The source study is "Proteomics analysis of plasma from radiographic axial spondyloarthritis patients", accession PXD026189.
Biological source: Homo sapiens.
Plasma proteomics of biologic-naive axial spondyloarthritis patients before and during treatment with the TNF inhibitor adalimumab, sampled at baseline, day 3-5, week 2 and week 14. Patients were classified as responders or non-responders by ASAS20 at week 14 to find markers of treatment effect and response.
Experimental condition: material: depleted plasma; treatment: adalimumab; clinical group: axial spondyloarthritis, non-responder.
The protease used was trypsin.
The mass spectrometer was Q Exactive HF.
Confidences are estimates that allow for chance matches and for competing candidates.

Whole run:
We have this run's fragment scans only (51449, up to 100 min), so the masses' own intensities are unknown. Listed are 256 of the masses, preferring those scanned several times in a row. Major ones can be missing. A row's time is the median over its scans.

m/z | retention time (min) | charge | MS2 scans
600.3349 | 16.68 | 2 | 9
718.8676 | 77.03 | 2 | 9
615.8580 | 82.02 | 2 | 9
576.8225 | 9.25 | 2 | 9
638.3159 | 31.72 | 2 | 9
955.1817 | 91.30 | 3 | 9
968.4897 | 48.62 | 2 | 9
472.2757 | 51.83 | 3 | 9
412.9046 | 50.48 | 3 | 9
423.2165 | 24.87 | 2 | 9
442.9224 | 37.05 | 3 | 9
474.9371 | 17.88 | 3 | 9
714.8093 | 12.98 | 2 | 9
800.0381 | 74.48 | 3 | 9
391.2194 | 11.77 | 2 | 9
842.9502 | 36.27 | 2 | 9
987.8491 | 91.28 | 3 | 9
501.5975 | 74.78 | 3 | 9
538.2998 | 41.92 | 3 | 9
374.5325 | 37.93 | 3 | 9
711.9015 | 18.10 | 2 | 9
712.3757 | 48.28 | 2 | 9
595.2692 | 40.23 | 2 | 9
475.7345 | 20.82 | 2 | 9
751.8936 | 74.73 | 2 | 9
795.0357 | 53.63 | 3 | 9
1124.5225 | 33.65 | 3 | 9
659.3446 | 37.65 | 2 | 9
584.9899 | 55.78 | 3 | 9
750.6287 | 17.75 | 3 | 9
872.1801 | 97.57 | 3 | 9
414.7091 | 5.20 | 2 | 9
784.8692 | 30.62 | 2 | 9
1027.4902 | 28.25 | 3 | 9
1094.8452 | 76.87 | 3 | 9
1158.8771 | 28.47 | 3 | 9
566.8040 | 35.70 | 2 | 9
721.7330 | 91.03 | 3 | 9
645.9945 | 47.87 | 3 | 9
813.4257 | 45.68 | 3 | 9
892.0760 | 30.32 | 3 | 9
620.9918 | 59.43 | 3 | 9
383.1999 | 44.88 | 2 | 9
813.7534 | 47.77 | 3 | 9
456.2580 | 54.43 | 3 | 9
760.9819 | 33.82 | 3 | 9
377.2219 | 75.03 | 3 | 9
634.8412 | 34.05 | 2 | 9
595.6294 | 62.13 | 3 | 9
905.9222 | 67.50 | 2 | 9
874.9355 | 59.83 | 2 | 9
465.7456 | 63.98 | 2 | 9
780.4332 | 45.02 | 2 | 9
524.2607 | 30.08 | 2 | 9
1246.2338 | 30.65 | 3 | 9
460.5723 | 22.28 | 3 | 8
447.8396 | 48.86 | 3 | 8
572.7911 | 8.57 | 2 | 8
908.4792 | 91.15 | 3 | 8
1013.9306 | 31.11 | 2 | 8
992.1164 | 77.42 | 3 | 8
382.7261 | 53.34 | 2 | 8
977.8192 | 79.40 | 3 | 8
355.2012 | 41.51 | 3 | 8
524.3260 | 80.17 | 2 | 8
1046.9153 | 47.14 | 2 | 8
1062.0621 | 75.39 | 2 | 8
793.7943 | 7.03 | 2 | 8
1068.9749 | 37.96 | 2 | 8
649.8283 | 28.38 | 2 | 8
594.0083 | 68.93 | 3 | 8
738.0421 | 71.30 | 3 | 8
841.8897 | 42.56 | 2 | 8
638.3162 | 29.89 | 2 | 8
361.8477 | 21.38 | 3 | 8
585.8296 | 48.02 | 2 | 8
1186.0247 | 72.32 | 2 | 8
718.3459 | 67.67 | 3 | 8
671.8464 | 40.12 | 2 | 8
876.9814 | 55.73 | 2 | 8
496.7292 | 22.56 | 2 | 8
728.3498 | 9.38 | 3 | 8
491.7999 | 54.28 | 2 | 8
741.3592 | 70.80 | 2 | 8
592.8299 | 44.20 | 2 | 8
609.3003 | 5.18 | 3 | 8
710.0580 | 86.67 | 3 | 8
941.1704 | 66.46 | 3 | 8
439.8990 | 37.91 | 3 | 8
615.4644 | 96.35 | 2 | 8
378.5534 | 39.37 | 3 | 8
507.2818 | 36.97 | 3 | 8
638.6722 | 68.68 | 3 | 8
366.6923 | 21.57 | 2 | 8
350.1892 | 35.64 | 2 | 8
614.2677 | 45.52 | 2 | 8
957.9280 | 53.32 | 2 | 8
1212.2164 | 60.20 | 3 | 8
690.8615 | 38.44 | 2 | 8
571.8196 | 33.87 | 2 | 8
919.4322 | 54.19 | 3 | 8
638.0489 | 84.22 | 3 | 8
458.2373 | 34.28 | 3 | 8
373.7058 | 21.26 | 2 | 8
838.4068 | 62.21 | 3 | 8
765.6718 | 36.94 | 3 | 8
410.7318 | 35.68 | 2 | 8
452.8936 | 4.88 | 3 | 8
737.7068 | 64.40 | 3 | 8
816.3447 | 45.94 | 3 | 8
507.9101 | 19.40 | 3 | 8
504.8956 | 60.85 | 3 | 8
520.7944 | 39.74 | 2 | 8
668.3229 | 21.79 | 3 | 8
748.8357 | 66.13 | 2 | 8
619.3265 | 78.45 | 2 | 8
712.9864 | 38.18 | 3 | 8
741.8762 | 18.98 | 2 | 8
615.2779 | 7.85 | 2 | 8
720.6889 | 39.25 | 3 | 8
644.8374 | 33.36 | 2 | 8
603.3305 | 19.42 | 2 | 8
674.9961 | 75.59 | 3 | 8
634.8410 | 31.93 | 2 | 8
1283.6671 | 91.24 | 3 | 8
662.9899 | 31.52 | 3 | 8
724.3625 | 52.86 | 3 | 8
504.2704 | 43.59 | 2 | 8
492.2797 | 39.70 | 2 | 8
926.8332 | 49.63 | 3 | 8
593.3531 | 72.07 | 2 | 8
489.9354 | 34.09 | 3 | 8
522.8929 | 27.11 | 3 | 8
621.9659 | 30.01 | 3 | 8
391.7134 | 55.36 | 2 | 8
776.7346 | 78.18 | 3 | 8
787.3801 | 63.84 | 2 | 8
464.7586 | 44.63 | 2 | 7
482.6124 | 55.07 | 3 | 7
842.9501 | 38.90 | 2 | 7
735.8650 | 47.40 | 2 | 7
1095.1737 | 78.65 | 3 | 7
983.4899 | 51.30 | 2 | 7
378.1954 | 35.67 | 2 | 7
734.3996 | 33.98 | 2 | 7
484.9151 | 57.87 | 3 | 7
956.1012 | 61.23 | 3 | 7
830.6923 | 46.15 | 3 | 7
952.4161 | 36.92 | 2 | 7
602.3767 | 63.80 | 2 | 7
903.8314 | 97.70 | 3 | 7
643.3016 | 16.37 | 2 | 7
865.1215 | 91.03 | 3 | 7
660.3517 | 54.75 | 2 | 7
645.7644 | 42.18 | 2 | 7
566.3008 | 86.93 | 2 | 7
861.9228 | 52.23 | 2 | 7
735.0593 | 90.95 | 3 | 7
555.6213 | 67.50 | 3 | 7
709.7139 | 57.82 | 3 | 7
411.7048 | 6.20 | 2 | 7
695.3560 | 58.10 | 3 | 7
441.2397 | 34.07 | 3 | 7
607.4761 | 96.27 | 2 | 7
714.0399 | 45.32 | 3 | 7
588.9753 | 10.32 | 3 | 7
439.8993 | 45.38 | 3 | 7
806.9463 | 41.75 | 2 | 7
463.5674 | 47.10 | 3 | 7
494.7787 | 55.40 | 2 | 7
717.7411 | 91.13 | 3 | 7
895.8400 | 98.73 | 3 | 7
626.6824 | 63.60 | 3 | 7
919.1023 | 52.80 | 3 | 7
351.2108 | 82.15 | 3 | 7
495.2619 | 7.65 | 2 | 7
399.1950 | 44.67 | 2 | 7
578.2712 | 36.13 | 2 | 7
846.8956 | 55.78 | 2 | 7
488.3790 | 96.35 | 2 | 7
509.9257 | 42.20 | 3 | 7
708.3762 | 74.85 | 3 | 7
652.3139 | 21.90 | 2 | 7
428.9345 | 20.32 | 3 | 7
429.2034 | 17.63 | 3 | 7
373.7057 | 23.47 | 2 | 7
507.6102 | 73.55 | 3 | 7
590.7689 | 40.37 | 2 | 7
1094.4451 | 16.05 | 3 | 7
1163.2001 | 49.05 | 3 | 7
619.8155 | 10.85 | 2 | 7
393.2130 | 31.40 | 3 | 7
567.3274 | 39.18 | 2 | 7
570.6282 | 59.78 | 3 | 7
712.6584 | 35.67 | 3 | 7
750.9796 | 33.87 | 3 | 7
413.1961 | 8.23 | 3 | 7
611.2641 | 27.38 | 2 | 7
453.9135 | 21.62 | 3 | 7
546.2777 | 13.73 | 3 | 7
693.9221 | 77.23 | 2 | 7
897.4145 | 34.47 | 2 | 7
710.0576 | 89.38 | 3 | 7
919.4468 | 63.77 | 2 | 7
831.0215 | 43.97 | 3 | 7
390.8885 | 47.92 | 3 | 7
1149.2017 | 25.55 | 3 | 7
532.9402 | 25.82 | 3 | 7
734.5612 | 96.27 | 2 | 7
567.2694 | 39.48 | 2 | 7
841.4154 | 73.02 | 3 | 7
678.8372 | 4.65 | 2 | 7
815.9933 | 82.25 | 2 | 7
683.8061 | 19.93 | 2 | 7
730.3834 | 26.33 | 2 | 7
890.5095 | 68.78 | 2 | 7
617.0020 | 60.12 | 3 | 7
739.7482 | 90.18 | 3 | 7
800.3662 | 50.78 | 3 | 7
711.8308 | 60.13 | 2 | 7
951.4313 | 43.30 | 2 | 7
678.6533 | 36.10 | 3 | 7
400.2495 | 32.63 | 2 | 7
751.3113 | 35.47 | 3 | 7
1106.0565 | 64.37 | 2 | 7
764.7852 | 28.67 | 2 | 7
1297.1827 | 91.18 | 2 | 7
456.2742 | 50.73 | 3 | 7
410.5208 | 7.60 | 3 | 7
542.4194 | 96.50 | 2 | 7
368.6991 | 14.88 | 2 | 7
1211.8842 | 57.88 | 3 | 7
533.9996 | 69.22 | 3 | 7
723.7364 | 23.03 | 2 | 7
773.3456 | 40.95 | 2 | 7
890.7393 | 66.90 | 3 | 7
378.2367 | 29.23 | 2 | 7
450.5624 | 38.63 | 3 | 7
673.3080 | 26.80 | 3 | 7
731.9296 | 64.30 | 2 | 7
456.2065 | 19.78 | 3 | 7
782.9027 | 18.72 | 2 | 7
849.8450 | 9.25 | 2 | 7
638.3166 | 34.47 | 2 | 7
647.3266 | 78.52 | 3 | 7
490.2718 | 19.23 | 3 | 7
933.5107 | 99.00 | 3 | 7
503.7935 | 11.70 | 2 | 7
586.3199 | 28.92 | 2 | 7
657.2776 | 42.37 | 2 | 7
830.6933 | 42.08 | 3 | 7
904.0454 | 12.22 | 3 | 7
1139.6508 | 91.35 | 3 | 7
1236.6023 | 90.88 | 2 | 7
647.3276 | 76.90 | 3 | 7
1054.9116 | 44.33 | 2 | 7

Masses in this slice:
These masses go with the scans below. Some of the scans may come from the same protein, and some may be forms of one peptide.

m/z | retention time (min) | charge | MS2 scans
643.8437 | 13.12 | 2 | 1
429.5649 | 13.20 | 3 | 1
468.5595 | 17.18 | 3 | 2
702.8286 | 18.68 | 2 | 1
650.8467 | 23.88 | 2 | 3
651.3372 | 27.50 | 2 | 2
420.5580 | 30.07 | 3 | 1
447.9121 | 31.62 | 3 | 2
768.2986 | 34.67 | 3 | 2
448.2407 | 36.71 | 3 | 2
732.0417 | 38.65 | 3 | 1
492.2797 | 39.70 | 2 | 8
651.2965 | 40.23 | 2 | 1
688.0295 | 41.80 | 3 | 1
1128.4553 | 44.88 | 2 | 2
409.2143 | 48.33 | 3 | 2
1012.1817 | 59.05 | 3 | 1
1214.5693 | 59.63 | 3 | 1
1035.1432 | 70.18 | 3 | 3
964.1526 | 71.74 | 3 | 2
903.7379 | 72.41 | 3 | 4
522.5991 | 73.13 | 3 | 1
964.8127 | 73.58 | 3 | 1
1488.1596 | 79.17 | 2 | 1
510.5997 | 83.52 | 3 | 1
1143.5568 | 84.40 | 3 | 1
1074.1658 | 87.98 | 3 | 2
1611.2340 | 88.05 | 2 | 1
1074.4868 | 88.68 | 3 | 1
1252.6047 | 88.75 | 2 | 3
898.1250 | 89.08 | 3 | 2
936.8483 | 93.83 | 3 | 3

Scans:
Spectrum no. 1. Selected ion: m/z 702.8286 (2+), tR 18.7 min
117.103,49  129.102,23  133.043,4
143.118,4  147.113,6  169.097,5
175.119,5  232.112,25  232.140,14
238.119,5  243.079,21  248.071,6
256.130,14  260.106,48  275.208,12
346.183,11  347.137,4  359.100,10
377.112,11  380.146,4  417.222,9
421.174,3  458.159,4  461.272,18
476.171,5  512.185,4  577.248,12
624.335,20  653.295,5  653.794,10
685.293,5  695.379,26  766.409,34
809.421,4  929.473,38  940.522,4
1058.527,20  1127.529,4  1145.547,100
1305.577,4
Ion assignments:
* 147.113 = y1
* 275.208 = y2
* 461.272 = y4
* 624.335 = y5
* 695.379 = y6
* 766.409 = y7
* 929.473 = y8
* 1145.547 = y10
* 1305.577 = y11
* 653.295 = y11 2+
* 260.106 = b2
* 347.137 = b3
* 129.102 = y1-H2O
* 1127.529 = y10-H2O
* 232.112 = a2
* 248.071 = int C(cam)S
* 359.100 = int C(cam)SQ(deam)-H2O
* 377.112 = int C(cam)SQ(deam)
* 380.146 = int SQ(deam)Y
* 421.174 = int AYGE
* 133.043 = imm. C(cam)
Potential peptides:
1) VC(cam)SQ(deam)YAAYGEKK	near certain, 99%
Protein: Vitamin D-binding protein (GC, P02774)

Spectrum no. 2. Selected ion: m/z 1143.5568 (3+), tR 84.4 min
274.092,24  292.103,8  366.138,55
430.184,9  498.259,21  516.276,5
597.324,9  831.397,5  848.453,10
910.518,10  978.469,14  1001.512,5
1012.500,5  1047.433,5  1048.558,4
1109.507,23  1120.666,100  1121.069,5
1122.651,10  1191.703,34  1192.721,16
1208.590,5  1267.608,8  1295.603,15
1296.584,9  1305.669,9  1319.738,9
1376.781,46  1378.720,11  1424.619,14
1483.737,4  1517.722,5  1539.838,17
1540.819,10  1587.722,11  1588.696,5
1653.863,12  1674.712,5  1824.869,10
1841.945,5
Ion assignments:
* 498.259 = y4
* 597.324 = y5
* 910.518 = y8
* 1120.666 = y10
* 1191.703 = y11
* 1319.738 = y12
* 1376.781 = y13
* 1539.838 = y14
* 1653.863 = y15
* 1841.945 = y17
* 831.397 = b7
* 978.469 = b8
* 1109.507 = b9
* 1295.603 = b10
* 1424.619 = b11
* 1587.722 = b12
* 1674.712 = b13
Potential peptides:
1) PKEYANQFMWEYSTNYGQAPLSLLVSYTK	near certain, 99%
Protein: Vitamin D-binding protein (GC, P02774)

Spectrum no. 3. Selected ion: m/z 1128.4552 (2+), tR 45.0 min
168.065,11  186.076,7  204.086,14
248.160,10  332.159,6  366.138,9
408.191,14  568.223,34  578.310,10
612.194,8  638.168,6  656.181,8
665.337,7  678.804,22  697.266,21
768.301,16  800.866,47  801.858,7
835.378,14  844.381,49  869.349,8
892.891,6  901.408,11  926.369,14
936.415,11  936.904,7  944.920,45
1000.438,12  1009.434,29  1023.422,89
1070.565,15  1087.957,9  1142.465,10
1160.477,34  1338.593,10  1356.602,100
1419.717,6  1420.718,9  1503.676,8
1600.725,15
Ion assignments:
* 248.160 = y2
* 408.191 = y3
* 568.223 = y4
* 697.266 = y5
* 768.301 = y6
* 869.349 = y7
* 926.369 = y8
* 1023.422 = y9
* 1160.477 = y10
* 1356.602 = y12
* 678.804 = y12 2+
* 1503.676 = y13
* 1600.725 = y14
* 800.866 = y14 2+
* 844.381 = y15 2+
* 901.408 = y16 2+
* 944.920 = y17 2+
* 1009.434 = y18 2+
* 656.181 = b6
* 1142.465 = y10-H2O
* 1338.593 = y12-H2O
* 835.378 = y15-H2O 2+
* 892.891 = y16-NH3 2+
* 1000.438 = y18-H2O 2+
* 638.168 = b6-H2O
* 332.159 = int SPF
* 578.310 = int PFPVH
Potential peptides:
1) SC(triox)ESNSPFPVHPGTAEC(cam)C(cam)TK	very likely, 85%
2) other	long shot, 15%
Protein: Vitamin D-binding protein (GC, P02774)

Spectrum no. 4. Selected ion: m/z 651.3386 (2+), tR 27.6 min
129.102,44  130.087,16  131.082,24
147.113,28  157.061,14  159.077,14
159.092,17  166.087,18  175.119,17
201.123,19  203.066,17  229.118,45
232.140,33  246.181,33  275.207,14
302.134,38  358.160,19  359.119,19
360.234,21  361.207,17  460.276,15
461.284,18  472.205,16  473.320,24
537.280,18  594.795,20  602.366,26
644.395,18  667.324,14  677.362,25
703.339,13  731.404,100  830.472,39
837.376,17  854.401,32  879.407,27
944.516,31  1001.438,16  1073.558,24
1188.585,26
Ion assignments:
* 175.119 = y1
* 232.140 = y2
* 360.234 = y3
* 473.320 = y4
* 602.366 = y5
* 731.404 = y6
* 830.472 = y7
* 944.516 = y8
* 1073.558 = y9
* 537.280 = y9 2+
* 1188.585 = y10
* 594.795 = y10 2+
* 229.118 = b2
* 358.160 = b3
* 472.205 = b4
* 201.123 = a2
* 359.119 = int DQ(deam)N
Potential peptides:
1) IDQ(deam)NVEELKGR	near certain, 99%
Protein: Apolipoprotein A-IV (APOA4, P06727)

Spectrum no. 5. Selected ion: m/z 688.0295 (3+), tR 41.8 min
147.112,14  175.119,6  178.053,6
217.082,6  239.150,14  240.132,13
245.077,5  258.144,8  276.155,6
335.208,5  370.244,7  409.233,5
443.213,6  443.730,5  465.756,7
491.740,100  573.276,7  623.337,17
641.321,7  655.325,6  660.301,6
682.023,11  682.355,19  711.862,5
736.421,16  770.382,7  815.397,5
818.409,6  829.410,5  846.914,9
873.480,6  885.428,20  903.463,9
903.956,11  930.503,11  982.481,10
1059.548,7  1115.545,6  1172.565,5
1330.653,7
Ion assignments:
* 147.112 = y1
* 276.155 = y2
* 623.337 = y5
* 736.421 = y6
* 873.480 = y7
* 930.503 = y8
* 465.756 = y8 2+
* 1059.548 = y9
* 1330.653 = y12
* 818.409 = y15 2+
* 846.914 = y16 2+
* 903.463 = y17 2+
* 370.244 = b3
* 258.144 = y2-H2O
* 239.150 = b2-H2O
* 240.132 = b2-NH3
* 443.730 = b9-H2O 2+
* 1115.545 = b11-NH3
* 1172.565 = b12-NH3
* 711.862 = b14-NH3 2+
* 682.023 = parent-H2O 3+
* 682.355 = parent-NH3 3+
Potential peptides:
1) QKLGPHAGDVEGHLSFLEK	near certain, 99%
Protein: Apolipoprotein A-IV (APOA4, P06727)

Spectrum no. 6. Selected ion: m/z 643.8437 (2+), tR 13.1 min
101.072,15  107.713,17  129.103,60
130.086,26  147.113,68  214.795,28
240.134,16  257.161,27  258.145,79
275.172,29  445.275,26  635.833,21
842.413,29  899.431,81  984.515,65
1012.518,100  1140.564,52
Ion assignments:
* 147.113 = y1
* 275.172 = y2
* 445.275 = y4
* 842.413 = b8
* 899.431 = b9
* 1012.518 = b10
* 129.103 = y1-H2O
* 130.086 = y1-NH3
* 258.145 = y2-NH3
* 984.515 = y9-H2O
* 257.161 = a3
* 101.072 = imm. Q
Potential peptides:
1) GNLRGNTEGLQK	very likely, 90%
Protein: Apolipoprotein A-IV (APOA4, P06727)

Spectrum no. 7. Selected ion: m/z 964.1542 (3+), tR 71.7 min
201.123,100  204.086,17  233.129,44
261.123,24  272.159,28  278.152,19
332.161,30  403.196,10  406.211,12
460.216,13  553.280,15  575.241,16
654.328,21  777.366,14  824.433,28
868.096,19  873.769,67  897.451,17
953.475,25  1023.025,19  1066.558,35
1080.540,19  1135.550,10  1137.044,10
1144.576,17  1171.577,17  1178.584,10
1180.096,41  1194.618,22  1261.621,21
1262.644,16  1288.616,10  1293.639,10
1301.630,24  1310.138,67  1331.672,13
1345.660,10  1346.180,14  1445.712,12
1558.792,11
Ion assignments:
* 278.152 = y2
* 406.211 = y3
* 553.280 = y4
* 654.328 = y5
* 824.433 = y7
* 953.475 = y8
* 1066.558 = y9
* 1194.618 = y10
* 1331.672 = y11
* 1558.792 = y13
* 1023.025 = y17 2+
* 1080.540 = y18 2+
* 1144.576 = y19 2+
* 1180.096 = y20 2+
* 1261.621 = y21 2+
* 1310.138 = y22 2+
* 873.769 = y22 3+
* 1345.660 = y23 2+
* 897.451 = y23 3+
* 201.123 = b2
* 272.159 = b3
* 1445.712 = b13
* 261.123 = y2-NH3
* 1171.577 = y20-NH3 2+
* 1301.630 = y22-NH3 2+
* 332.161 = int APY
* 403.196 = int APYA
* 460.216 = int PYAQ
Potential peptides:
1) SLAPYAQDTQEKLNHQLEGLTFQMK	near certain, 99%
Protein: Apolipoprotein A-IV (APOA4, P06727)

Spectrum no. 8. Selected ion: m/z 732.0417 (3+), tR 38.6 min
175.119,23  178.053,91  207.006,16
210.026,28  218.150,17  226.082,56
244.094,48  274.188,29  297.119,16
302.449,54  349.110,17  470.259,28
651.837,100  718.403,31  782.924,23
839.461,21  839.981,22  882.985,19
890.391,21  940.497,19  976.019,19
Ion assignments:
* 218.150 = y2
* 718.403 = y13 2+
* 782.924 = y14 2+
* 839.461 = y15 2+
* 882.985 = y16 2+
* 940.497 = y17 2+
* 976.019 = y18 2+
* 244.094 = b2
* 226.082 = b2-H2O
* 297.119 = b3-H2O
Potential peptides:
1) ENADSLQ(deam)ASLRPHADELKAK	very likely, 90%
Protein: Apolipoprotein A-IV (APOA4, P06727)

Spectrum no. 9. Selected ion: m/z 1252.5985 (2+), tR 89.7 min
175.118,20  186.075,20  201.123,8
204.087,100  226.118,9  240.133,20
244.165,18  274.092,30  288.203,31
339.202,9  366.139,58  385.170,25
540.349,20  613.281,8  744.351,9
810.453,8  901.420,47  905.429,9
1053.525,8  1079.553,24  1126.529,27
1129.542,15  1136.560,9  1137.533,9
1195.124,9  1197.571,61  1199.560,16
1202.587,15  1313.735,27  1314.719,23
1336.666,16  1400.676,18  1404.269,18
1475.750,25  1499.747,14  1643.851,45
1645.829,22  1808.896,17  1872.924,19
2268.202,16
Ion assignments:
* 175.118 = y1
* 288.203 = y2
* 810.453 = y6
* 1053.525 = y8
* 1400.676 = y11
* 1499.747 = y12
Potential peptides:
1) GIC(cam)VADPYEVTVM(ox)QDFFIDLR	very likely, 90%
Protein: Complement C3 (C3, Q2UVX4, Bos taurus), a common contaminant

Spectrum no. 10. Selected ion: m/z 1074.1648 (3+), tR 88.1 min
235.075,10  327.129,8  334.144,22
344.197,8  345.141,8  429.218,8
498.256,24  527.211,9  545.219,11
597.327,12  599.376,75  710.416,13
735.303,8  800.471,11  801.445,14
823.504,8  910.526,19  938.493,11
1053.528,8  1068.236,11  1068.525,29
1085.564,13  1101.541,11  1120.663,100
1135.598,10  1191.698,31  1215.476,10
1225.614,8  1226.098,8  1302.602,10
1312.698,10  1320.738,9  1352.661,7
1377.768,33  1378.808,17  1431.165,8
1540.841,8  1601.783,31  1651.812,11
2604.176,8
Relative to scan 2, the neutral mass is about 208.18 Da lighter. Recurring here: scan 2's y4, y5, y8, y10 and y11.
Ion assignments:
* 498.256 = y4
* 597.327 = y5
* 710.416 = y6
* 823.504 = y7
* 910.526 = y8
* 1120.663 = y10
* 1191.698 = y11
* 1320.738 = y12
* 1377.768 = y13
* 1540.841 = y14
* 1215.476 = b9
* 735.303 = b6-H2O
Potential peptides:
1) EYANQFM(ox)WEYSTNYGQ(deam)APLSLLVSYTK	likely, 65%
2) EYANQFMW(ox)EYSTNYGQ(deam)APLSLLVSYTK	long shot, 25%
These differ only in where the modification sits.
Protein: Vitamin D-binding protein (GC, P02774)

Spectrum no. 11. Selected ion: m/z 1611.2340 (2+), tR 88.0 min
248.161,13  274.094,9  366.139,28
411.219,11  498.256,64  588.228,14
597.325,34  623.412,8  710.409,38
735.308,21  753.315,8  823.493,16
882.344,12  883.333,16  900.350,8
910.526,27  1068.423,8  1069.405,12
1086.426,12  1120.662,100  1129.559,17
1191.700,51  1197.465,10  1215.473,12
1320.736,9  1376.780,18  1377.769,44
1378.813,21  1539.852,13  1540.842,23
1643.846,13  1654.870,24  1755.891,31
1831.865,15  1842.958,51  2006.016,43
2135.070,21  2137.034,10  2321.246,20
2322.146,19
Ion assignments:
* 248.161 = y2
* 411.219 = y3
* 498.256 = y4
* 597.325 = y5
* 710.409 = y6
* 823.493 = y7
* 910.526 = y8
* 1120.662 = y10
* 1191.700 = y11
* 1320.736 = y12
* 1377.769 = y13
* 1540.842 = y14
* 1654.870 = y15
* 1755.891 = y16
* 1842.958 = y17
* 2006.016 = y18
* 2135.070 = y19
* 753.315 = b6
* 900.350 = b7
* 1086.426 = b8
* 1215.473 = b9
* 735.308 = b6-H2O
* 882.344 = b7-H2O
* 883.333 = b7-NH3
* 1068.423 = b8-H2O
* 1069.405 = b8-NH3
* 1197.465 = b9-H2O
* 623.412 = int PLSLLV
Potential peptides:
1) EYANQFM(ox)WEYSTNYGQ(deam)APLSLLVSYTK as its M+1 isotope	very likely, 90%
Protein: Vitamin D-binding protein (GC, P02774)

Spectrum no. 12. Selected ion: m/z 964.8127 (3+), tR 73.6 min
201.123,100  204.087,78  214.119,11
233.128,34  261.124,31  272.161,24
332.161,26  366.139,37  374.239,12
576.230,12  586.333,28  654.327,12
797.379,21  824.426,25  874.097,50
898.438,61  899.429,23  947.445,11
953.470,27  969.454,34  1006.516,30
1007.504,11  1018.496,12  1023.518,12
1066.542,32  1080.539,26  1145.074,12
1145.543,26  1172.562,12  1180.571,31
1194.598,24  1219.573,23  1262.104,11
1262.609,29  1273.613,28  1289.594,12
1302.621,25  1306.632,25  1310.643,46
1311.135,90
Ion assignments:
* 654.327 = y5
* 824.426 = y7
* 953.470 = y8
* 1066.542 = y9
* 1194.598 = y10
* 1023.518 = y17 2+
* 1145.074 = y19 2+
* 1180.571 = y20 2+
* 1262.104 = y21 2+
* 1310.643 = y22 2+
* 874.097 = y22 3+
* 201.123 = b2
* 272.161 = b3
* 947.445 = b9
* 261.124 = y2-NH3
* 332.161 = int APY
* 1262.609 = y21 2+ isotope
* 1311.135 = y22 2+ isotope
Potential peptides:
1) SLAPYAQDTQ(deam)EKLNHQLEGLTFQMK as its M+1 isotope	likely, 70%
2) SLAPYAQ(deam)DTQEKLNHQLEGLTFQMK as its M+1 isotope	long shot, 15%
Protein: Apolipoprotein A-IV (APOA4, P06727)

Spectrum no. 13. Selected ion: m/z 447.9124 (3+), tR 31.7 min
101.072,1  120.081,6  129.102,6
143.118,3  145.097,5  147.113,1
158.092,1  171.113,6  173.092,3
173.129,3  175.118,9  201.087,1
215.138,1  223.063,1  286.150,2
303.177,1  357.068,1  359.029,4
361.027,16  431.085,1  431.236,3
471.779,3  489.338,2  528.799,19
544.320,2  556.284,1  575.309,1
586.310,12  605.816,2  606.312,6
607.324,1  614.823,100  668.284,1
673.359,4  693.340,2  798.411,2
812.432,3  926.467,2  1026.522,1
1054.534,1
Ion assignments:
* 175.118 = y1
* 303.177 = y2
* 431.236 = y3
* 544.320 = y4
* 673.359 = y5
* 471.779 = y7 2+
* 528.799 = y8 2+
* 586.310 = y9 2+
* 614.823 = y10 2+
* 171.113 = b2
* 798.411 = b7
* 158.092 = y1-NH3
* 286.150 = y2-NH3
* 812.432 = y6-NH3
* 605.816 = y10-H2O 2+
* 606.312 = y10-NH3 2+
* 575.309 = b10-H2O 2+
* 143.118 = a2
* 101.072 = imm. Q
Potential peptides:
1) IGDNLRELQQR	near certain, 99%
Protein: Apolipoprotein A-IV (APOA4, P06727)

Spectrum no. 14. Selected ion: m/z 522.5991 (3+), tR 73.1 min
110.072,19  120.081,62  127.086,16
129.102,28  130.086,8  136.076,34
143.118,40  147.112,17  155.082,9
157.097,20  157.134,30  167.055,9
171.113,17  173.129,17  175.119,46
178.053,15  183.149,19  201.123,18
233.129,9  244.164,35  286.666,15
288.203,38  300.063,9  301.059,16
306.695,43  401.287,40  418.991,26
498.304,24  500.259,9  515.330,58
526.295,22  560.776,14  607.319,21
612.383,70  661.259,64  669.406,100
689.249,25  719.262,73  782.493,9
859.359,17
Ion assignments:
* 175.119 = y1
* 288.203 = y2
* 401.287 = y3
* 515.330 = y4
* 612.383 = y5
* 306.695 = y5 2+
* 498.304 = y4-NH3
* 136.076 = imm. Y
Potential peptides:
1) NPMYSM(ox)ITPNILR	toss-up, 55%
2) NPM(ox)YSMITPNILR	long shot, 30%
3) other	long shot, 15%
These differ only in where the modification sits.
Protein: Complement C3 (C3, Q2UVX4, Bos taurus), a common contaminant

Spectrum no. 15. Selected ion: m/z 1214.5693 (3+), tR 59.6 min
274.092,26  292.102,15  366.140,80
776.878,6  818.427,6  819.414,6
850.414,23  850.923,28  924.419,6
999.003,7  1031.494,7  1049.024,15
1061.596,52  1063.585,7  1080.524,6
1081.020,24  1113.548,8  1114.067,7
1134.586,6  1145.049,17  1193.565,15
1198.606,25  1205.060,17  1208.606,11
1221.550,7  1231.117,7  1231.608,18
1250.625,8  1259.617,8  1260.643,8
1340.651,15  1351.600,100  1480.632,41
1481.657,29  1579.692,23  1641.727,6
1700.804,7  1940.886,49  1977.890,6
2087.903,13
Ion assignments:
* 924.419 = y7
* 1351.600 = y11
* 1480.632 = y12
* 1579.692 = y13
* 1940.886 = y16
* 2087.903 = y17
* 1221.550 = y20 2+
* 1198.606 = b10
* 776.878 = b13 2+
* 850.414 = b14 2+
* 1080.524 = b18 2+
* 1145.049 = b19 2+
* 1193.565 = b20 2+
* 1081.020 = b18 2+ isotope
Potential peptides:
1) KLC(cam)M(ox)AALKHQ(deam)PQEFPTYVEPTNDEIC(cam)EAFR as its M+2 isotope	very likely, 90%
Protein: Vitamin D-binding protein (GC, P02774)

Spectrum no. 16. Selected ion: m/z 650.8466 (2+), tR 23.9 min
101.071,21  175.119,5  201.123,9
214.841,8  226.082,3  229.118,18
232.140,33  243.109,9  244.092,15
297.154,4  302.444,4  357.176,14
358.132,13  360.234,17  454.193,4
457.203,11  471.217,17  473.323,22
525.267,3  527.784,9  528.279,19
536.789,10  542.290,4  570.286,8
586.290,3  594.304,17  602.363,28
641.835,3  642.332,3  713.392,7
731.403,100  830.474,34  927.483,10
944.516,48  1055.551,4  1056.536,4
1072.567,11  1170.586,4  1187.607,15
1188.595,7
Relative to scan 4, this peptide measures about 0.98 Da lighter. Shared peaks include scan 4's y1, y2, y3, y4, y5, y6, y7 and y8. Moved by the same mass, divided by the ion's charge: scan 4's b3 to 357.176, b4 to 471.217, y9 to 1072.567, y9 2+ to 536.789, y10 to 1187.607.
Ion assignments:
* 175.119 = y1
* 232.140 = y2
* 360.234 = y3
* 473.323 = y4
* 602.363 = y5
* 731.403 = y6
* 830.474 = y7
* 944.516 = y8
* 1072.567 = y9
* 536.789 = y9 2+
* 1187.607 = y10
* 594.304 = y10 2+
* 229.118 = b2
* 357.176 = b3
* 471.217 = b4
* 570.286 = b5
* 713.392 = y6-H2O
* 927.483 = y8-NH3
* 1055.551 = y9-NH3
* 527.784 = y9-H2O 2+
* 528.279 = y9-NH3 2+
* 454.193 = b4-NH3
* 201.123 = a2
* 542.290 = a5
* 641.835 = parent-H2O 2+
* 642.332 = parent-NH3 2+
* 243.109 = int QN
* 244.092 = int DQ
* 358.132 = int DQN
* 457.203 = int DQNV
* 101.071 = imm. Q
Potential peptides:
1) IDQNVEELKGR	near certain, 99%
Protein: Apolipoprotein A-IV (APOA4, P06727)

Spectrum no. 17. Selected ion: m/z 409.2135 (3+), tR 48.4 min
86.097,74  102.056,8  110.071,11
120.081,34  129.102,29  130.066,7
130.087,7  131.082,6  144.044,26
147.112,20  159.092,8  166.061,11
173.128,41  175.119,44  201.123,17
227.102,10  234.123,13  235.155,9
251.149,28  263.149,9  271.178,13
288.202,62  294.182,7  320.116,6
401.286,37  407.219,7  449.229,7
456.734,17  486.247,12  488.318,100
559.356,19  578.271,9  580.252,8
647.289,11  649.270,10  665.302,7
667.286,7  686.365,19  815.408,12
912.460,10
Ion assignments:
* 175.119 = y1
* 288.202 = y2
* 401.286 = y3
* 488.318 = y4
* 559.356 = y5
* 271.178 = y2-NH3
* 649.270 = b5-H2O
* 173.128 = int SL-CO
* 201.123 = int SL
* 86.097 = imm. L/I
* 159.092 = imm. W
Potential peptides:
1) ILWESASLLR plus a calcium ion in place of two protons (+37.947 Da), site not determined	very likely, 90%
Protein: Complement C3 (C3, Q2UVX4, Bos taurus), a common contaminant

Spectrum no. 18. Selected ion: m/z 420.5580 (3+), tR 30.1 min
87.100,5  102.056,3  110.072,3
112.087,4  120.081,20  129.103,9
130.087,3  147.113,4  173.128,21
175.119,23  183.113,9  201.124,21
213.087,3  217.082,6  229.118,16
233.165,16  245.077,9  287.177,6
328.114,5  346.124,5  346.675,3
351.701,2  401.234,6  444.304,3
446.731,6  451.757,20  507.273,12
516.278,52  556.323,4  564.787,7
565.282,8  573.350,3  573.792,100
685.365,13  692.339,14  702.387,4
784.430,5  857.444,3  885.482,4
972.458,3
Ion assignments:
* 175.119 = y1
* 444.304 = y3
* 573.350 = y4
* 287.177 = y4 2+
* 702.387 = y5
* 351.701 = y5 2+
* 401.234 = y6 2+
* 451.757 = y7 2+
* 516.278 = y8 2+
* 573.792 = y9 2+
* 229.118 = b2
* 556.323 = y4-NH3
* 685.365 = y5-NH3
* 784.430 = y6-NH3
* 885.482 = y7-NH3
* 507.273 = y8-H2O 2+
* 564.787 = y9-H2O 2+
* 565.282 = y9-NH3 2+
* 201.124 = a2
* 217.082 = int DQ(deam)-CO
* 245.077 = int DQ(deam)
* 328.114 = int DQ(deam)T-H2O
* 346.124 = int DQ(deam)T
* 102.056 = imm. E
* 112.087 = imm. R-NH3
Potential peptides:
1) IDQ(deam)TVEELRR	near certain, 99%
Protein: Apolipoprotein A-IV (APOA4, P06727)

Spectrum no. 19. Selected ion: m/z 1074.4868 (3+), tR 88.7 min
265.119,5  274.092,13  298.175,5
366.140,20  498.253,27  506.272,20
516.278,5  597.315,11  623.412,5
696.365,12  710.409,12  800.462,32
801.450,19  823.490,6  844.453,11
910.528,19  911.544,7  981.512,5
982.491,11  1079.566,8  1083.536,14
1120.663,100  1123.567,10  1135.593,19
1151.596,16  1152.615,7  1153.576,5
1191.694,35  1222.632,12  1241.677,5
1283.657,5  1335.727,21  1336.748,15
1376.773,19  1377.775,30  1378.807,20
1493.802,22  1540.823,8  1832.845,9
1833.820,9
Ion assignments:
* 498.253 = y4
* 597.315 = y5
* 710.409 = y6
* 823.490 = y7
* 910.528 = y8
* 1120.663 = y10
* 1191.694 = y11
* 1377.775 = y13
* 1540.823 = y14
* 265.119 = a2
* 298.175 = int PLS
* 623.412 = int PLSLLV
Potential peptides:
1) EYANQ(deam)FM(ox)WEYSTNYGQ(deam)APLSLLVSYTK	long shot, 15%
2) EYAN(deam)QFM(ox)WEYSTNYGQ(deam)APLSLLVSYTK	long shot, 15%
3) EYAN(deam)Q(deam)FM(ox)WEYSTNYGQAPLSLLVSYTK	long shot, 10%
4) EYAN(deam)QFM(ox)WEYSTNYGQAPLSLLVSYTK as its M+1 isotope	long shot, 10%
5) other	toss-up, 50%
Protein: Vitamin D-binding protein (GC, P02774), if the peptide is right

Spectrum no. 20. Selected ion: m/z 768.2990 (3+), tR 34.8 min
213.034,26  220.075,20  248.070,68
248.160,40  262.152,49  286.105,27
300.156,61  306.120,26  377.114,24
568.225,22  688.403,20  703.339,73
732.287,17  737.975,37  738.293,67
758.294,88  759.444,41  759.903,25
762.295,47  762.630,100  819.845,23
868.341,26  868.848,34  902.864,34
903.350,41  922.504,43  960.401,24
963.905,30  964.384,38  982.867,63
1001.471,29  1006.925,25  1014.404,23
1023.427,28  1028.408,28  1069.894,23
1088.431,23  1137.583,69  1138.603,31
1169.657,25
Ion assignments: -
Potential peptides: unassigned

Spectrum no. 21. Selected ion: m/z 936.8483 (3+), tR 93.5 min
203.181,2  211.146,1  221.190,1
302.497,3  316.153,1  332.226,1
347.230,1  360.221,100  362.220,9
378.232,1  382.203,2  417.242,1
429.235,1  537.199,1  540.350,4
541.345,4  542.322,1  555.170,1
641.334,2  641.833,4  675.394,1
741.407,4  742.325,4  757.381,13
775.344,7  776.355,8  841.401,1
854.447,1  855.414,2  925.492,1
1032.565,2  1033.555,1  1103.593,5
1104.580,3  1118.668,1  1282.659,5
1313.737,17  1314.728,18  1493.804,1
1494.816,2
Ion assignments:
* 347.230 = y3
* 675.394 = y6
* 1032.565 = y9
* 1103.593 = y10
* 1313.737 = y12
* 541.345 = b5
* 925.492 = b9
* 1282.659 = b12
* 641.833 = b12 2+
* 1494.816 = b14
Potential peptides:
1) LAQ(deam)KVPTADLEDVLPLAEDITNILSK as its M+1 isotope	very likely, 90%
Protein: Vitamin D-binding protein (GC, P02774)

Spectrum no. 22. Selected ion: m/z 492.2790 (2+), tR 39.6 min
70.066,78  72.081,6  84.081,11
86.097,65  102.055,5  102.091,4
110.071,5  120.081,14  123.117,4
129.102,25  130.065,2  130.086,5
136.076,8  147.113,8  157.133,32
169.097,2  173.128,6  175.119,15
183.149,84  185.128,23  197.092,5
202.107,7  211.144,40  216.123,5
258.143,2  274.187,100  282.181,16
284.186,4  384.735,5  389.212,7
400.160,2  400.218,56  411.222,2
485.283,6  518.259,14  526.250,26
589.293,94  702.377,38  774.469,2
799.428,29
Ion assignments:
* 175.119 = y1
* 274.187 = y2
* 389.212 = y3
* 518.259 = y4
* 589.293 = y5
* 702.377 = y6
* 799.428 = y7
* 400.218 = y7 2+
* 185.128 = b2
* 282.181 = b3
* 157.133 = a2
* 169.097 = int AP
* 183.149 = int PL-CO
* 211.144 = int PL
* 411.222 = int PLAE
* 526.250 = int PLAED
* 70.066 = imm. P
* 72.081 = imm. V
* 86.097 = imm. L/I
* 102.055 = imm. E
Potential peptides:
1) LAPLAEDVR	near certain, 99%
Protein: Apolipoprotein A-IV (APOA4, P06727)

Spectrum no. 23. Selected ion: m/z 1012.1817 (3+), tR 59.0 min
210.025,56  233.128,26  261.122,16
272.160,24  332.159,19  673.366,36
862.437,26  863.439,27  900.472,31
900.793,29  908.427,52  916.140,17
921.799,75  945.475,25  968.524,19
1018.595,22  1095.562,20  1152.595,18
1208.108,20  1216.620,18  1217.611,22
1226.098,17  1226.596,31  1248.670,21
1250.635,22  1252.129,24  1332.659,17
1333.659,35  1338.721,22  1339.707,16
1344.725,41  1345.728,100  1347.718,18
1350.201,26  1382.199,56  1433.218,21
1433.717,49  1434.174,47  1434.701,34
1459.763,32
Relative to scan 7, this peptide measures about 144.08 Da heavier. Shared peaks include scan 7's b3. Shifted by that mass, divided by the ion's charge: that scan's y7 to 968.524 (y8 here), y10 to 1338.721 (y11 here), y18 2+ to 1152.595 (y19 2+ here), y19 2+ to 1216.620 (y20 2+ here), y20 2+ to 1252.129 (y21 2+ here).
Ion assignments:
* 968.524 = y8
* 1338.721 = y11
* 1152.595 = y19 2+
* 1216.620 = y20 2+
* 1252.129 = y21 2+
* 1333.659 = y22 2+
* 1382.199 = y23 2+
* 921.799 = y23 3+
* 945.475 = y24 3+
* 272.160 = b3
* 1332.659 = b12
* 1208.108 = y20-NH3 2+
* 1350.201 = y23-CH4SO 2+
* 332.159 = int APY
Potential peptides:
1) SLAPYAQDTQEKLNHQLEGLTFQM(ox)KK	very likely, 90%
Protein: Apolipoprotein A-IV (APOA4, P06727)

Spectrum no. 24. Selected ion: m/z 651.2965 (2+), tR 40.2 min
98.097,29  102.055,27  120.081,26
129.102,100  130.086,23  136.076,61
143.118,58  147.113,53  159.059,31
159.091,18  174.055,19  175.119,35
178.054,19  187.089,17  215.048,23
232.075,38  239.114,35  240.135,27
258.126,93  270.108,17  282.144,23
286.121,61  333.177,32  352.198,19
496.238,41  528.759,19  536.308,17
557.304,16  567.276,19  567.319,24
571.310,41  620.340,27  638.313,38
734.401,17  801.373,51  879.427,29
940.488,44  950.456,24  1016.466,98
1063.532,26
Ion assignments:
* 147.113 = y1
* 333.177 = y3
* 496.238 = y4
* 567.276 = y5
* 638.313 = y6
* 801.373 = y7
* 1016.466 = y9
* 286.121 = b2
* 129.102 = y1-H2O
* 130.086 = y1-NH3
* 98.097 = a1
* 258.126 = a2
* 102.055 = imm. E
* 136.076 = imm. Y
Potential peptides:
1) (+26)-VC(cam)SQYAAYGEK	very likely, 85%
2) other	long shot, 15%
Protein: Vitamin D-binding protein (GC, P02774)

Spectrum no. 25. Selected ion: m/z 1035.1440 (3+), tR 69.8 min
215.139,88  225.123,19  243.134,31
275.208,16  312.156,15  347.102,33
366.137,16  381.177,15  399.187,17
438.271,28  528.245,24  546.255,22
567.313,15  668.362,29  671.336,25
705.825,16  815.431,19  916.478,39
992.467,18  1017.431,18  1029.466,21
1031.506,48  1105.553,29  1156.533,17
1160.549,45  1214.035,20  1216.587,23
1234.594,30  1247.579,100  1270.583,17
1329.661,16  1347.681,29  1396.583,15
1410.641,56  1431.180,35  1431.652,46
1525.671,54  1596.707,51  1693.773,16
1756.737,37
Ion assignments:
* 275.208 = y2
* 438.271 = y3
* 567.313 = y4
* 668.362 = y5
* 815.431 = y6
* 916.478 = y7
* 1031.506 = y8
* 1160.549 = y9
* 1247.579 = y10
* 1410.641 = y11
* 705.825 = y11 2+
* 1525.671 = y12
* 1596.707 = y13
* 1756.737 = y14
* 1156.533 = y19 2+
* 1214.035 = y20 2+
* 1270.583 = y21 2+
* 243.134 = b2
* 1105.553 = b10
* 1234.594 = b11
* 1347.681 = b12
* 1693.773 = b15
* 225.123 = b2-H2O
* 312.156 = b3-H2O
* 399.187 = b4-H2O
* 546.255 = b5-H2O
* 1216.587 = b11-H2O
* 1329.661 = b12-H2O
* 215.139 = a2
* 1029.466 = parent-NH3 3+
* 347.102 = int C(cam)AD
Potential peptides:
1) ELSSFIDKGQELC(cam)ADYSEN(deam)TFTEYKK	near certain, 99%
Protein: Vitamin D-binding protein (GC, P02774)

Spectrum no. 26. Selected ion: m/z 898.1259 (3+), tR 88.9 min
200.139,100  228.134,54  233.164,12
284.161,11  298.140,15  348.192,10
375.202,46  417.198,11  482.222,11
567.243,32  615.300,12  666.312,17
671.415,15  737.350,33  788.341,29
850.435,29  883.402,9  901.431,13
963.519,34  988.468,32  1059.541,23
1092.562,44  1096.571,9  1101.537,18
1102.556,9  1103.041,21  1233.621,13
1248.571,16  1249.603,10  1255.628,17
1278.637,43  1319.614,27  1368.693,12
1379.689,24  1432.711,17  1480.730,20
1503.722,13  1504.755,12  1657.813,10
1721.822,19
Ion assignments:
* 788.341 = y7
* 901.431 = y8
* 988.468 = y9
* 1101.537 = y10
* 1248.571 = y11
* 1319.614 = y12
* 1432.711 = y13
* 1503.722 = y14
* 1721.822 = y16
* 1059.541 = y20 2+
* 1103.041 = y21 2+
* 228.134 = b2
* 375.202 = b3
* 1255.628 = y12-CH4SO
* 1657.813 = y16-CH4SO
* 200.139 = a2
* 284.161 = int SPV
* 348.192 = int FIS
Potential peptides:
1) NIFISPVSISMALAM(ox)LSLGTC(cam)GHTR	near certain, 99%
Protein: Corticosteroid-binding globulin (SERPINA6, P08185)

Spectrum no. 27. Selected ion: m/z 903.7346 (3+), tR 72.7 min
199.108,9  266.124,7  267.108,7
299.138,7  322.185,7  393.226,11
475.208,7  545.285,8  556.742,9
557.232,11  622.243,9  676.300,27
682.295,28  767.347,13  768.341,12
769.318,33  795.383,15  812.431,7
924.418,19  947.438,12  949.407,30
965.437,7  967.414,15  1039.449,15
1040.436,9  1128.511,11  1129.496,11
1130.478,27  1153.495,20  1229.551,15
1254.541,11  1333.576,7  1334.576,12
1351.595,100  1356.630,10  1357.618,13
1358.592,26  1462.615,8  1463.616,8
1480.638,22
Ion assignments:
* 322.185 = y2
* 393.226 = y3
* 682.295 = y5
* 795.383 = y6
* 924.418 = y7
* 1039.449 = y8
* 1153.495 = y9
* 1254.541 = y10
* 1351.595 = y11
* 676.300 = y11 2+
* 1480.638 = y12
* 267.108 = b2
* 622.243 = b5
* 769.318 = b6
* 967.414 = b8
* 1130.478 = b9
* 1229.551 = b10
* 1358.592 = b11
* 1333.576 = y11-H2O
* 1334.576 = y11-NH3
* 1462.615 = y12-H2O
* 1463.616 = y12-NH3
* 949.407 = b8-H2O
* 475.208 = b8-H2O 2+
* 556.742 = b9-H2O 2+
* 557.232 = b9-NH3 2+
* 199.108 = int PT
Potential peptides:
1) HQ(deam)PQ(deam)EFPTYVEPTNDEIC(cam)EAFR	very likely, 95%
Protein: Vitamin D-binding protein (GC, P02774)

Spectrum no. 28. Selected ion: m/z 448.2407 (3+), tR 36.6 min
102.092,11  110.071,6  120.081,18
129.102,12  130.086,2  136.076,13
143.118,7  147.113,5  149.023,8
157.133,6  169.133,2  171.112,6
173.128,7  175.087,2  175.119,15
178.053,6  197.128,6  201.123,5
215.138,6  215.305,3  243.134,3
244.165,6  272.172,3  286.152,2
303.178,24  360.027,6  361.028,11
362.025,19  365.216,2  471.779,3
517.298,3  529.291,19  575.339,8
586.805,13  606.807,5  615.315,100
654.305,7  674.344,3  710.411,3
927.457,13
Relative to scan 13, this peptide measures about 0.98 Da heavier. Recurring here: scan 13's b2, y1 and y2. Moved by the same mass, divided by the ion's charge: scan 13's y5 to 674.344, y8 2+ to 529.291, y9 2+ to 586.805, y10 2+ to 615.315.
Ion assignments:
* 175.119 = y1
* 303.178 = y2
* 674.344 = y5
* 529.291 = y8 2+
* 586.805 = y9 2+
* 615.315 = y10 2+
* 171.112 = b2
* 286.152 = y2-NH3
* 606.807 = y10-NH3 2+
* 143.118 = a2
* 215.138 = int EL-CO
* 243.134 = int EL
Potential peptides:
1) IGDNLRELQ(deam)QR	likely, 80%
2) IGDN(deam)LRELQQR	long shot, 15%
These differ only in where the modification sits.
Protein: Apolipoprotein A-IV (APOA4, P06727)

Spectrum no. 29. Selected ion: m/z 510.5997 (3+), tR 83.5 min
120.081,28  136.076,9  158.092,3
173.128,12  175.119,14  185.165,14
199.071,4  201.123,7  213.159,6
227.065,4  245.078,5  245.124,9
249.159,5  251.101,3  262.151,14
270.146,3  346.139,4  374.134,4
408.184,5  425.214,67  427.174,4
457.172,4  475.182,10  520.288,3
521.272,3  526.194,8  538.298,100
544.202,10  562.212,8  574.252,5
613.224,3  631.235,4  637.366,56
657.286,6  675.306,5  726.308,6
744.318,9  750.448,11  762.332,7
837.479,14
Ion assignments:
* 175.119 = y1
* 262.151 = y2
* 425.214 = y3
* 538.298 = y4
* 637.366 = y5
* 750.448 = y6
* 837.479 = y7
* 245.078 = b2
* 158.092 = y1-NH3
* 245.124 = y2-NH3
* 408.184 = y3-NH3
* 520.288 = y4-H2O
* 521.272 = y4-NH3
* 227.065 = b2-H2O
* 374.134 = b3-H2O
* 475.182 = b4-H2O
* 562.212 = b5-H2O
* 762.332 = b7-H2O
* 173.128 = int SL-CO
* 185.165 = int LV-CO
* 201.123 = int SL
* 213.159 = int LV
* 251.101 = int YS
* 120.081 = imm. F
* 136.076 = imm. Y
Potential peptides:
1) EDFTSLSLVLYSR	near certain, 99%
Protein: Vitamin D-binding protein (GC, P02774)

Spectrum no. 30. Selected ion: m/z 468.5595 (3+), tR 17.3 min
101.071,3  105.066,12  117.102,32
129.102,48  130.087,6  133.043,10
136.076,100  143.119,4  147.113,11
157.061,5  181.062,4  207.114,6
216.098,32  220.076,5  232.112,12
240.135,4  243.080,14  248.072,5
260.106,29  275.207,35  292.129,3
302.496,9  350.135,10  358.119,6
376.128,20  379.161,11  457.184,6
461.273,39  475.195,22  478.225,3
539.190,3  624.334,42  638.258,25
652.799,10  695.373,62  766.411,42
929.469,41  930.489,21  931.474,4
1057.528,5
Relative to scan 1, this peptide measures about 0.99 Da lighter. Shared peaks include scan 1's b2, y1, y2, y4, y5, y6, y7 and y8. Shifted by that mass, divided by the ion's charge: scan 1's y11 2+ to 652.799.
Ion assignments:
* 147.113 = y1
* 275.207 = y2
* 461.273 = y4
* 624.334 = y5
* 695.373 = y6
* 766.411 = y7
* 929.469 = y8
* 1057.528 = y9
* 652.799 = y11 2+
* 260.106 = b2
* 475.195 = b4
* 638.258 = b5
* 129.102 = y1-H2O
* 130.087 = y1-NH3
* 457.184 = b4-H2O
* 232.112 = a2
* 216.098 = int SQ
* 220.076 = int C(cam)S-CO
* 248.072 = int C(cam)S
* 292.129 = int QY
* 350.135 = int YGE
* 358.119 = int C(cam)SQ-H2O
* 376.128 = int C(cam)SQ
* 379.161 = int SQY
* 539.190 = int C(cam)SQY
* 101.071 = imm. Q
* 133.043 = imm. C(cam)
* 136.076 = imm. Y
Potential peptides:
1) VC(cam)SQYAAYGEKK	near certain, 99%
Protein: Vitamin D-binding protein (GC, P02774)

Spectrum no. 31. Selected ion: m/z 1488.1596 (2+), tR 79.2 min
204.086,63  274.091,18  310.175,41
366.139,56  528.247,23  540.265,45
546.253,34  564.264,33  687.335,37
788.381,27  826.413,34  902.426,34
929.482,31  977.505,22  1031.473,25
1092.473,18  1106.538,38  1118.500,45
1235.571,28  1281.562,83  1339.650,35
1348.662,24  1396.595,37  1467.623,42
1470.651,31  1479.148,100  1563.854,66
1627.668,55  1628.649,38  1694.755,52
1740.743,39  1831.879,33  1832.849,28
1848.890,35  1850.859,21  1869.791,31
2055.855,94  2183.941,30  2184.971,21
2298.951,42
Compared with scan 25, this peptide measures about 128.11 Da lighter. Shifted by that mass, divided by the ion's charge: scan 25's y5 to 540.265 (y4 here), y6 to 687.335 (y5 here), y7 to 788.381 (y6 here), y19 2+ to 1092.473 (y18 2+ here).
Ion assignments:
* 310.175 = y2
* 540.265 = y4
* 687.335 = y5
* 788.381 = y6
* 902.426 = y7
* 1031.473 = y8
* 1118.500 = y9
* 1281.562 = y10
* 1396.595 = y11
* 1467.623 = y12
* 1627.668 = y13
* 1740.743 = y14
* 1869.791 = y15
* 2055.855 = y17
* 2183.941 = y18
* 1092.473 = y18 2+
* 2298.951 = y19
* 564.264 = b5
* 977.505 = b9
* 1106.538 = b10
* 1235.571 = b11
* 1348.662 = b12
* 1694.755 = b15
* 546.253 = b5-H2O
* 1479.148 = parent-H2O 2+
Potential peptides:
1) ELSSFIDKGQ(deam)ELC(cam)ADYSENTFTEYK	near certain, 98%
Protein: Vitamin D-binding protein (GC, P02774)

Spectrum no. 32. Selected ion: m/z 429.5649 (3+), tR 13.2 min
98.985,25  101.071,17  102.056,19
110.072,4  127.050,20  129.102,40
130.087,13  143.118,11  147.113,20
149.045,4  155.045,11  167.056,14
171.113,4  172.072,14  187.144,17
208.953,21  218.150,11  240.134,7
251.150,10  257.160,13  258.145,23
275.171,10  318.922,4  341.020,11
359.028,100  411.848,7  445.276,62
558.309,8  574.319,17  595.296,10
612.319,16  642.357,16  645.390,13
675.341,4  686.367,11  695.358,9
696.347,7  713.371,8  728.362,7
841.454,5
Same neutral mass as scan 6, in a different charge state and at about the same time. Recurring here: that scan's y1, y2 and y4.
Ion assignments:
* 147.113 = y1
* 275.171 = y2
* 445.276 = y4
* 574.319 = y5
* 558.309 = y10 2+
* 172.072 = b2
* 612.319 = b6
* 713.371 = b7
* 129.102 = y1-H2O
* 130.087 = y1-NH3
* 258.145 = y2-NH3
* 155.045 = b2-NH3
* 595.296 = b6-NH3
* 695.358 = b7-H2O
* 696.347 = b7-NH3
* 257.160 = a3
* 101.071 = imm. Q
* 102.056 = imm. E
Potential peptides:
1) GNLRGNTEGLQK	near certain, 99%
Protein: Apolipoprotein A-IV (APOA4, P06727)

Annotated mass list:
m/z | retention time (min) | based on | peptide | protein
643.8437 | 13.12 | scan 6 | GNLRGNTEGLQK | APOA4
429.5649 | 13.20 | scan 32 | GNLRGNTEGLQK | APOA4
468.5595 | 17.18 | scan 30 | VC(cam)SQYAAYGEKK | GC
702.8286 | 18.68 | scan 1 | VC(cam)SQ(deam)YAAYGEKK | GC
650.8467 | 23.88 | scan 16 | IDQNVEELKGR | APOA4
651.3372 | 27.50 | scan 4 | IDQ(deam)NVEELKGR | APOA4
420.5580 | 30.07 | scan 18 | IDQ(deam)TVEELRR | APOA4
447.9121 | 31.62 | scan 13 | IGDNLRELQQR | APOA4
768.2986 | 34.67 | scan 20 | unknown | -
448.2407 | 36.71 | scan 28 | IGDNLRELQ(deam)QR (site uncertain) | APOA4
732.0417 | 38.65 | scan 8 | ENADSLQ(deam)ASLRPHADELKAK | APOA4
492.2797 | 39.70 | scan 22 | LAPLAEDVR | APOA4
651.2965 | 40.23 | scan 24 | (+26)-VC(cam)SQYAAYGEK | GC
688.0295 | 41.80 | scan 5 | QKLGPHAGDVEGHLSFLEK | APOA4
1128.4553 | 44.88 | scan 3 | SC(triox)ESNSPFPVHPGTAEC(cam)C(cam)TK | GC
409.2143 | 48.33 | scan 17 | ILWESASLLR, carrying a calcium ion in place of two protons (+37.947 Da) at an undetermined site | C3 of Bos taurus, a contaminant
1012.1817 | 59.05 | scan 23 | SLAPYAQDTQEKLNHQLEGLTFQM(ox)KK | APOA4
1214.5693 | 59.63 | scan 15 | KLC(cam)M(ox)AALKHQ(deam)PQEFPTYVEPTNDEIC(cam)EAFR as its M+2 isotope | GC
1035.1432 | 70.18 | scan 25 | ELSSFIDKGQELC(cam)ADYSEN(deam)TFTEYKK | GC
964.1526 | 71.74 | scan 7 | SLAPYAQDTQEKLNHQLEGLTFQMK | APOA4
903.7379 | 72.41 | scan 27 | HQ(deam)PQ(deam)EFPTYVEPTNDEIC(cam)EAFR | GC
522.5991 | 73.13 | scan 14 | NPMYSM(ox)ITPNILR (site uncertain) | C3 of Bos taurus, a contaminant
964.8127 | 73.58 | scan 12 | SLAPYAQDTQ(deam)EKLNHQLEGLTFQMK as its M+1 isotope (uncertain) | APOA4
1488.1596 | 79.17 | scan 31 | ELSSFIDKGQ(deam)ELC(cam)ADYSENTFTEYK | GC
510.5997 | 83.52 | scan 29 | EDFTSLSLVLYSR | GC
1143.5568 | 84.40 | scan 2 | PKEYANQFMWEYSTNYGQAPLSLLVSYTK | GC
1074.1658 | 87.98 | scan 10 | EYANQFM(ox)WEYSTNYGQ(deam)APLSLLVSYTK (site uncertain) | GC
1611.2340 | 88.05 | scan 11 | EYANQFM(ox)WEYSTNYGQ(deam)APLSLLVSYTK as its M+1 isotope | GC
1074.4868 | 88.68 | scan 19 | EYANQ(deam)FM(ox)WEYSTNYGQ(deam)APLSLLVSYTK (only a guess) | GC, if the peptide is right
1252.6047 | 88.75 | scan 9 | GIC(cam)VADPYEVTVM(ox)QDFFIDLR | C3 of Bos taurus, a contaminant
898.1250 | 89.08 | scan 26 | NIFISPVSISMALAM(ox)LSLGTC(cam)GHTR | SERPINA6
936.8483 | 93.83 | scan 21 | LAQ(deam)KVPTADLEDVLPLAEDITNILSK as its M+1 isotope | GC

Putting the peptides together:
- Scans 1, 2, 3, 10, 11, 15, 21, 24, 25, 27, 29, 30 and 31: 11 peptides of Vitamin D-binding protein (GC, P02774). These scans cover residues 38-50, 95-114, 120-149, 152-180, 219-230, 239-264 and 395-420 of its 474 residues. Scan 19 may belong here too.
- Scans 4, 5, 6, 7, 8, 12, 13, 16, 18, 22, 23, 28 and 32: 9 peptides of Apolipoprotein A-IV (APOA4, P06727). These scans cover residues 124-134, 170-200, 212-247, 267-287 and 327-345 of its 396 residues.
- Scans 9, 14 and 17: 3 peptides of Complement C3 (C3, Q2UVX4, Bos taurus), a common contaminant. These scans cover residues 23-35, 813-833 and 1310-1319 of its 1661 residues.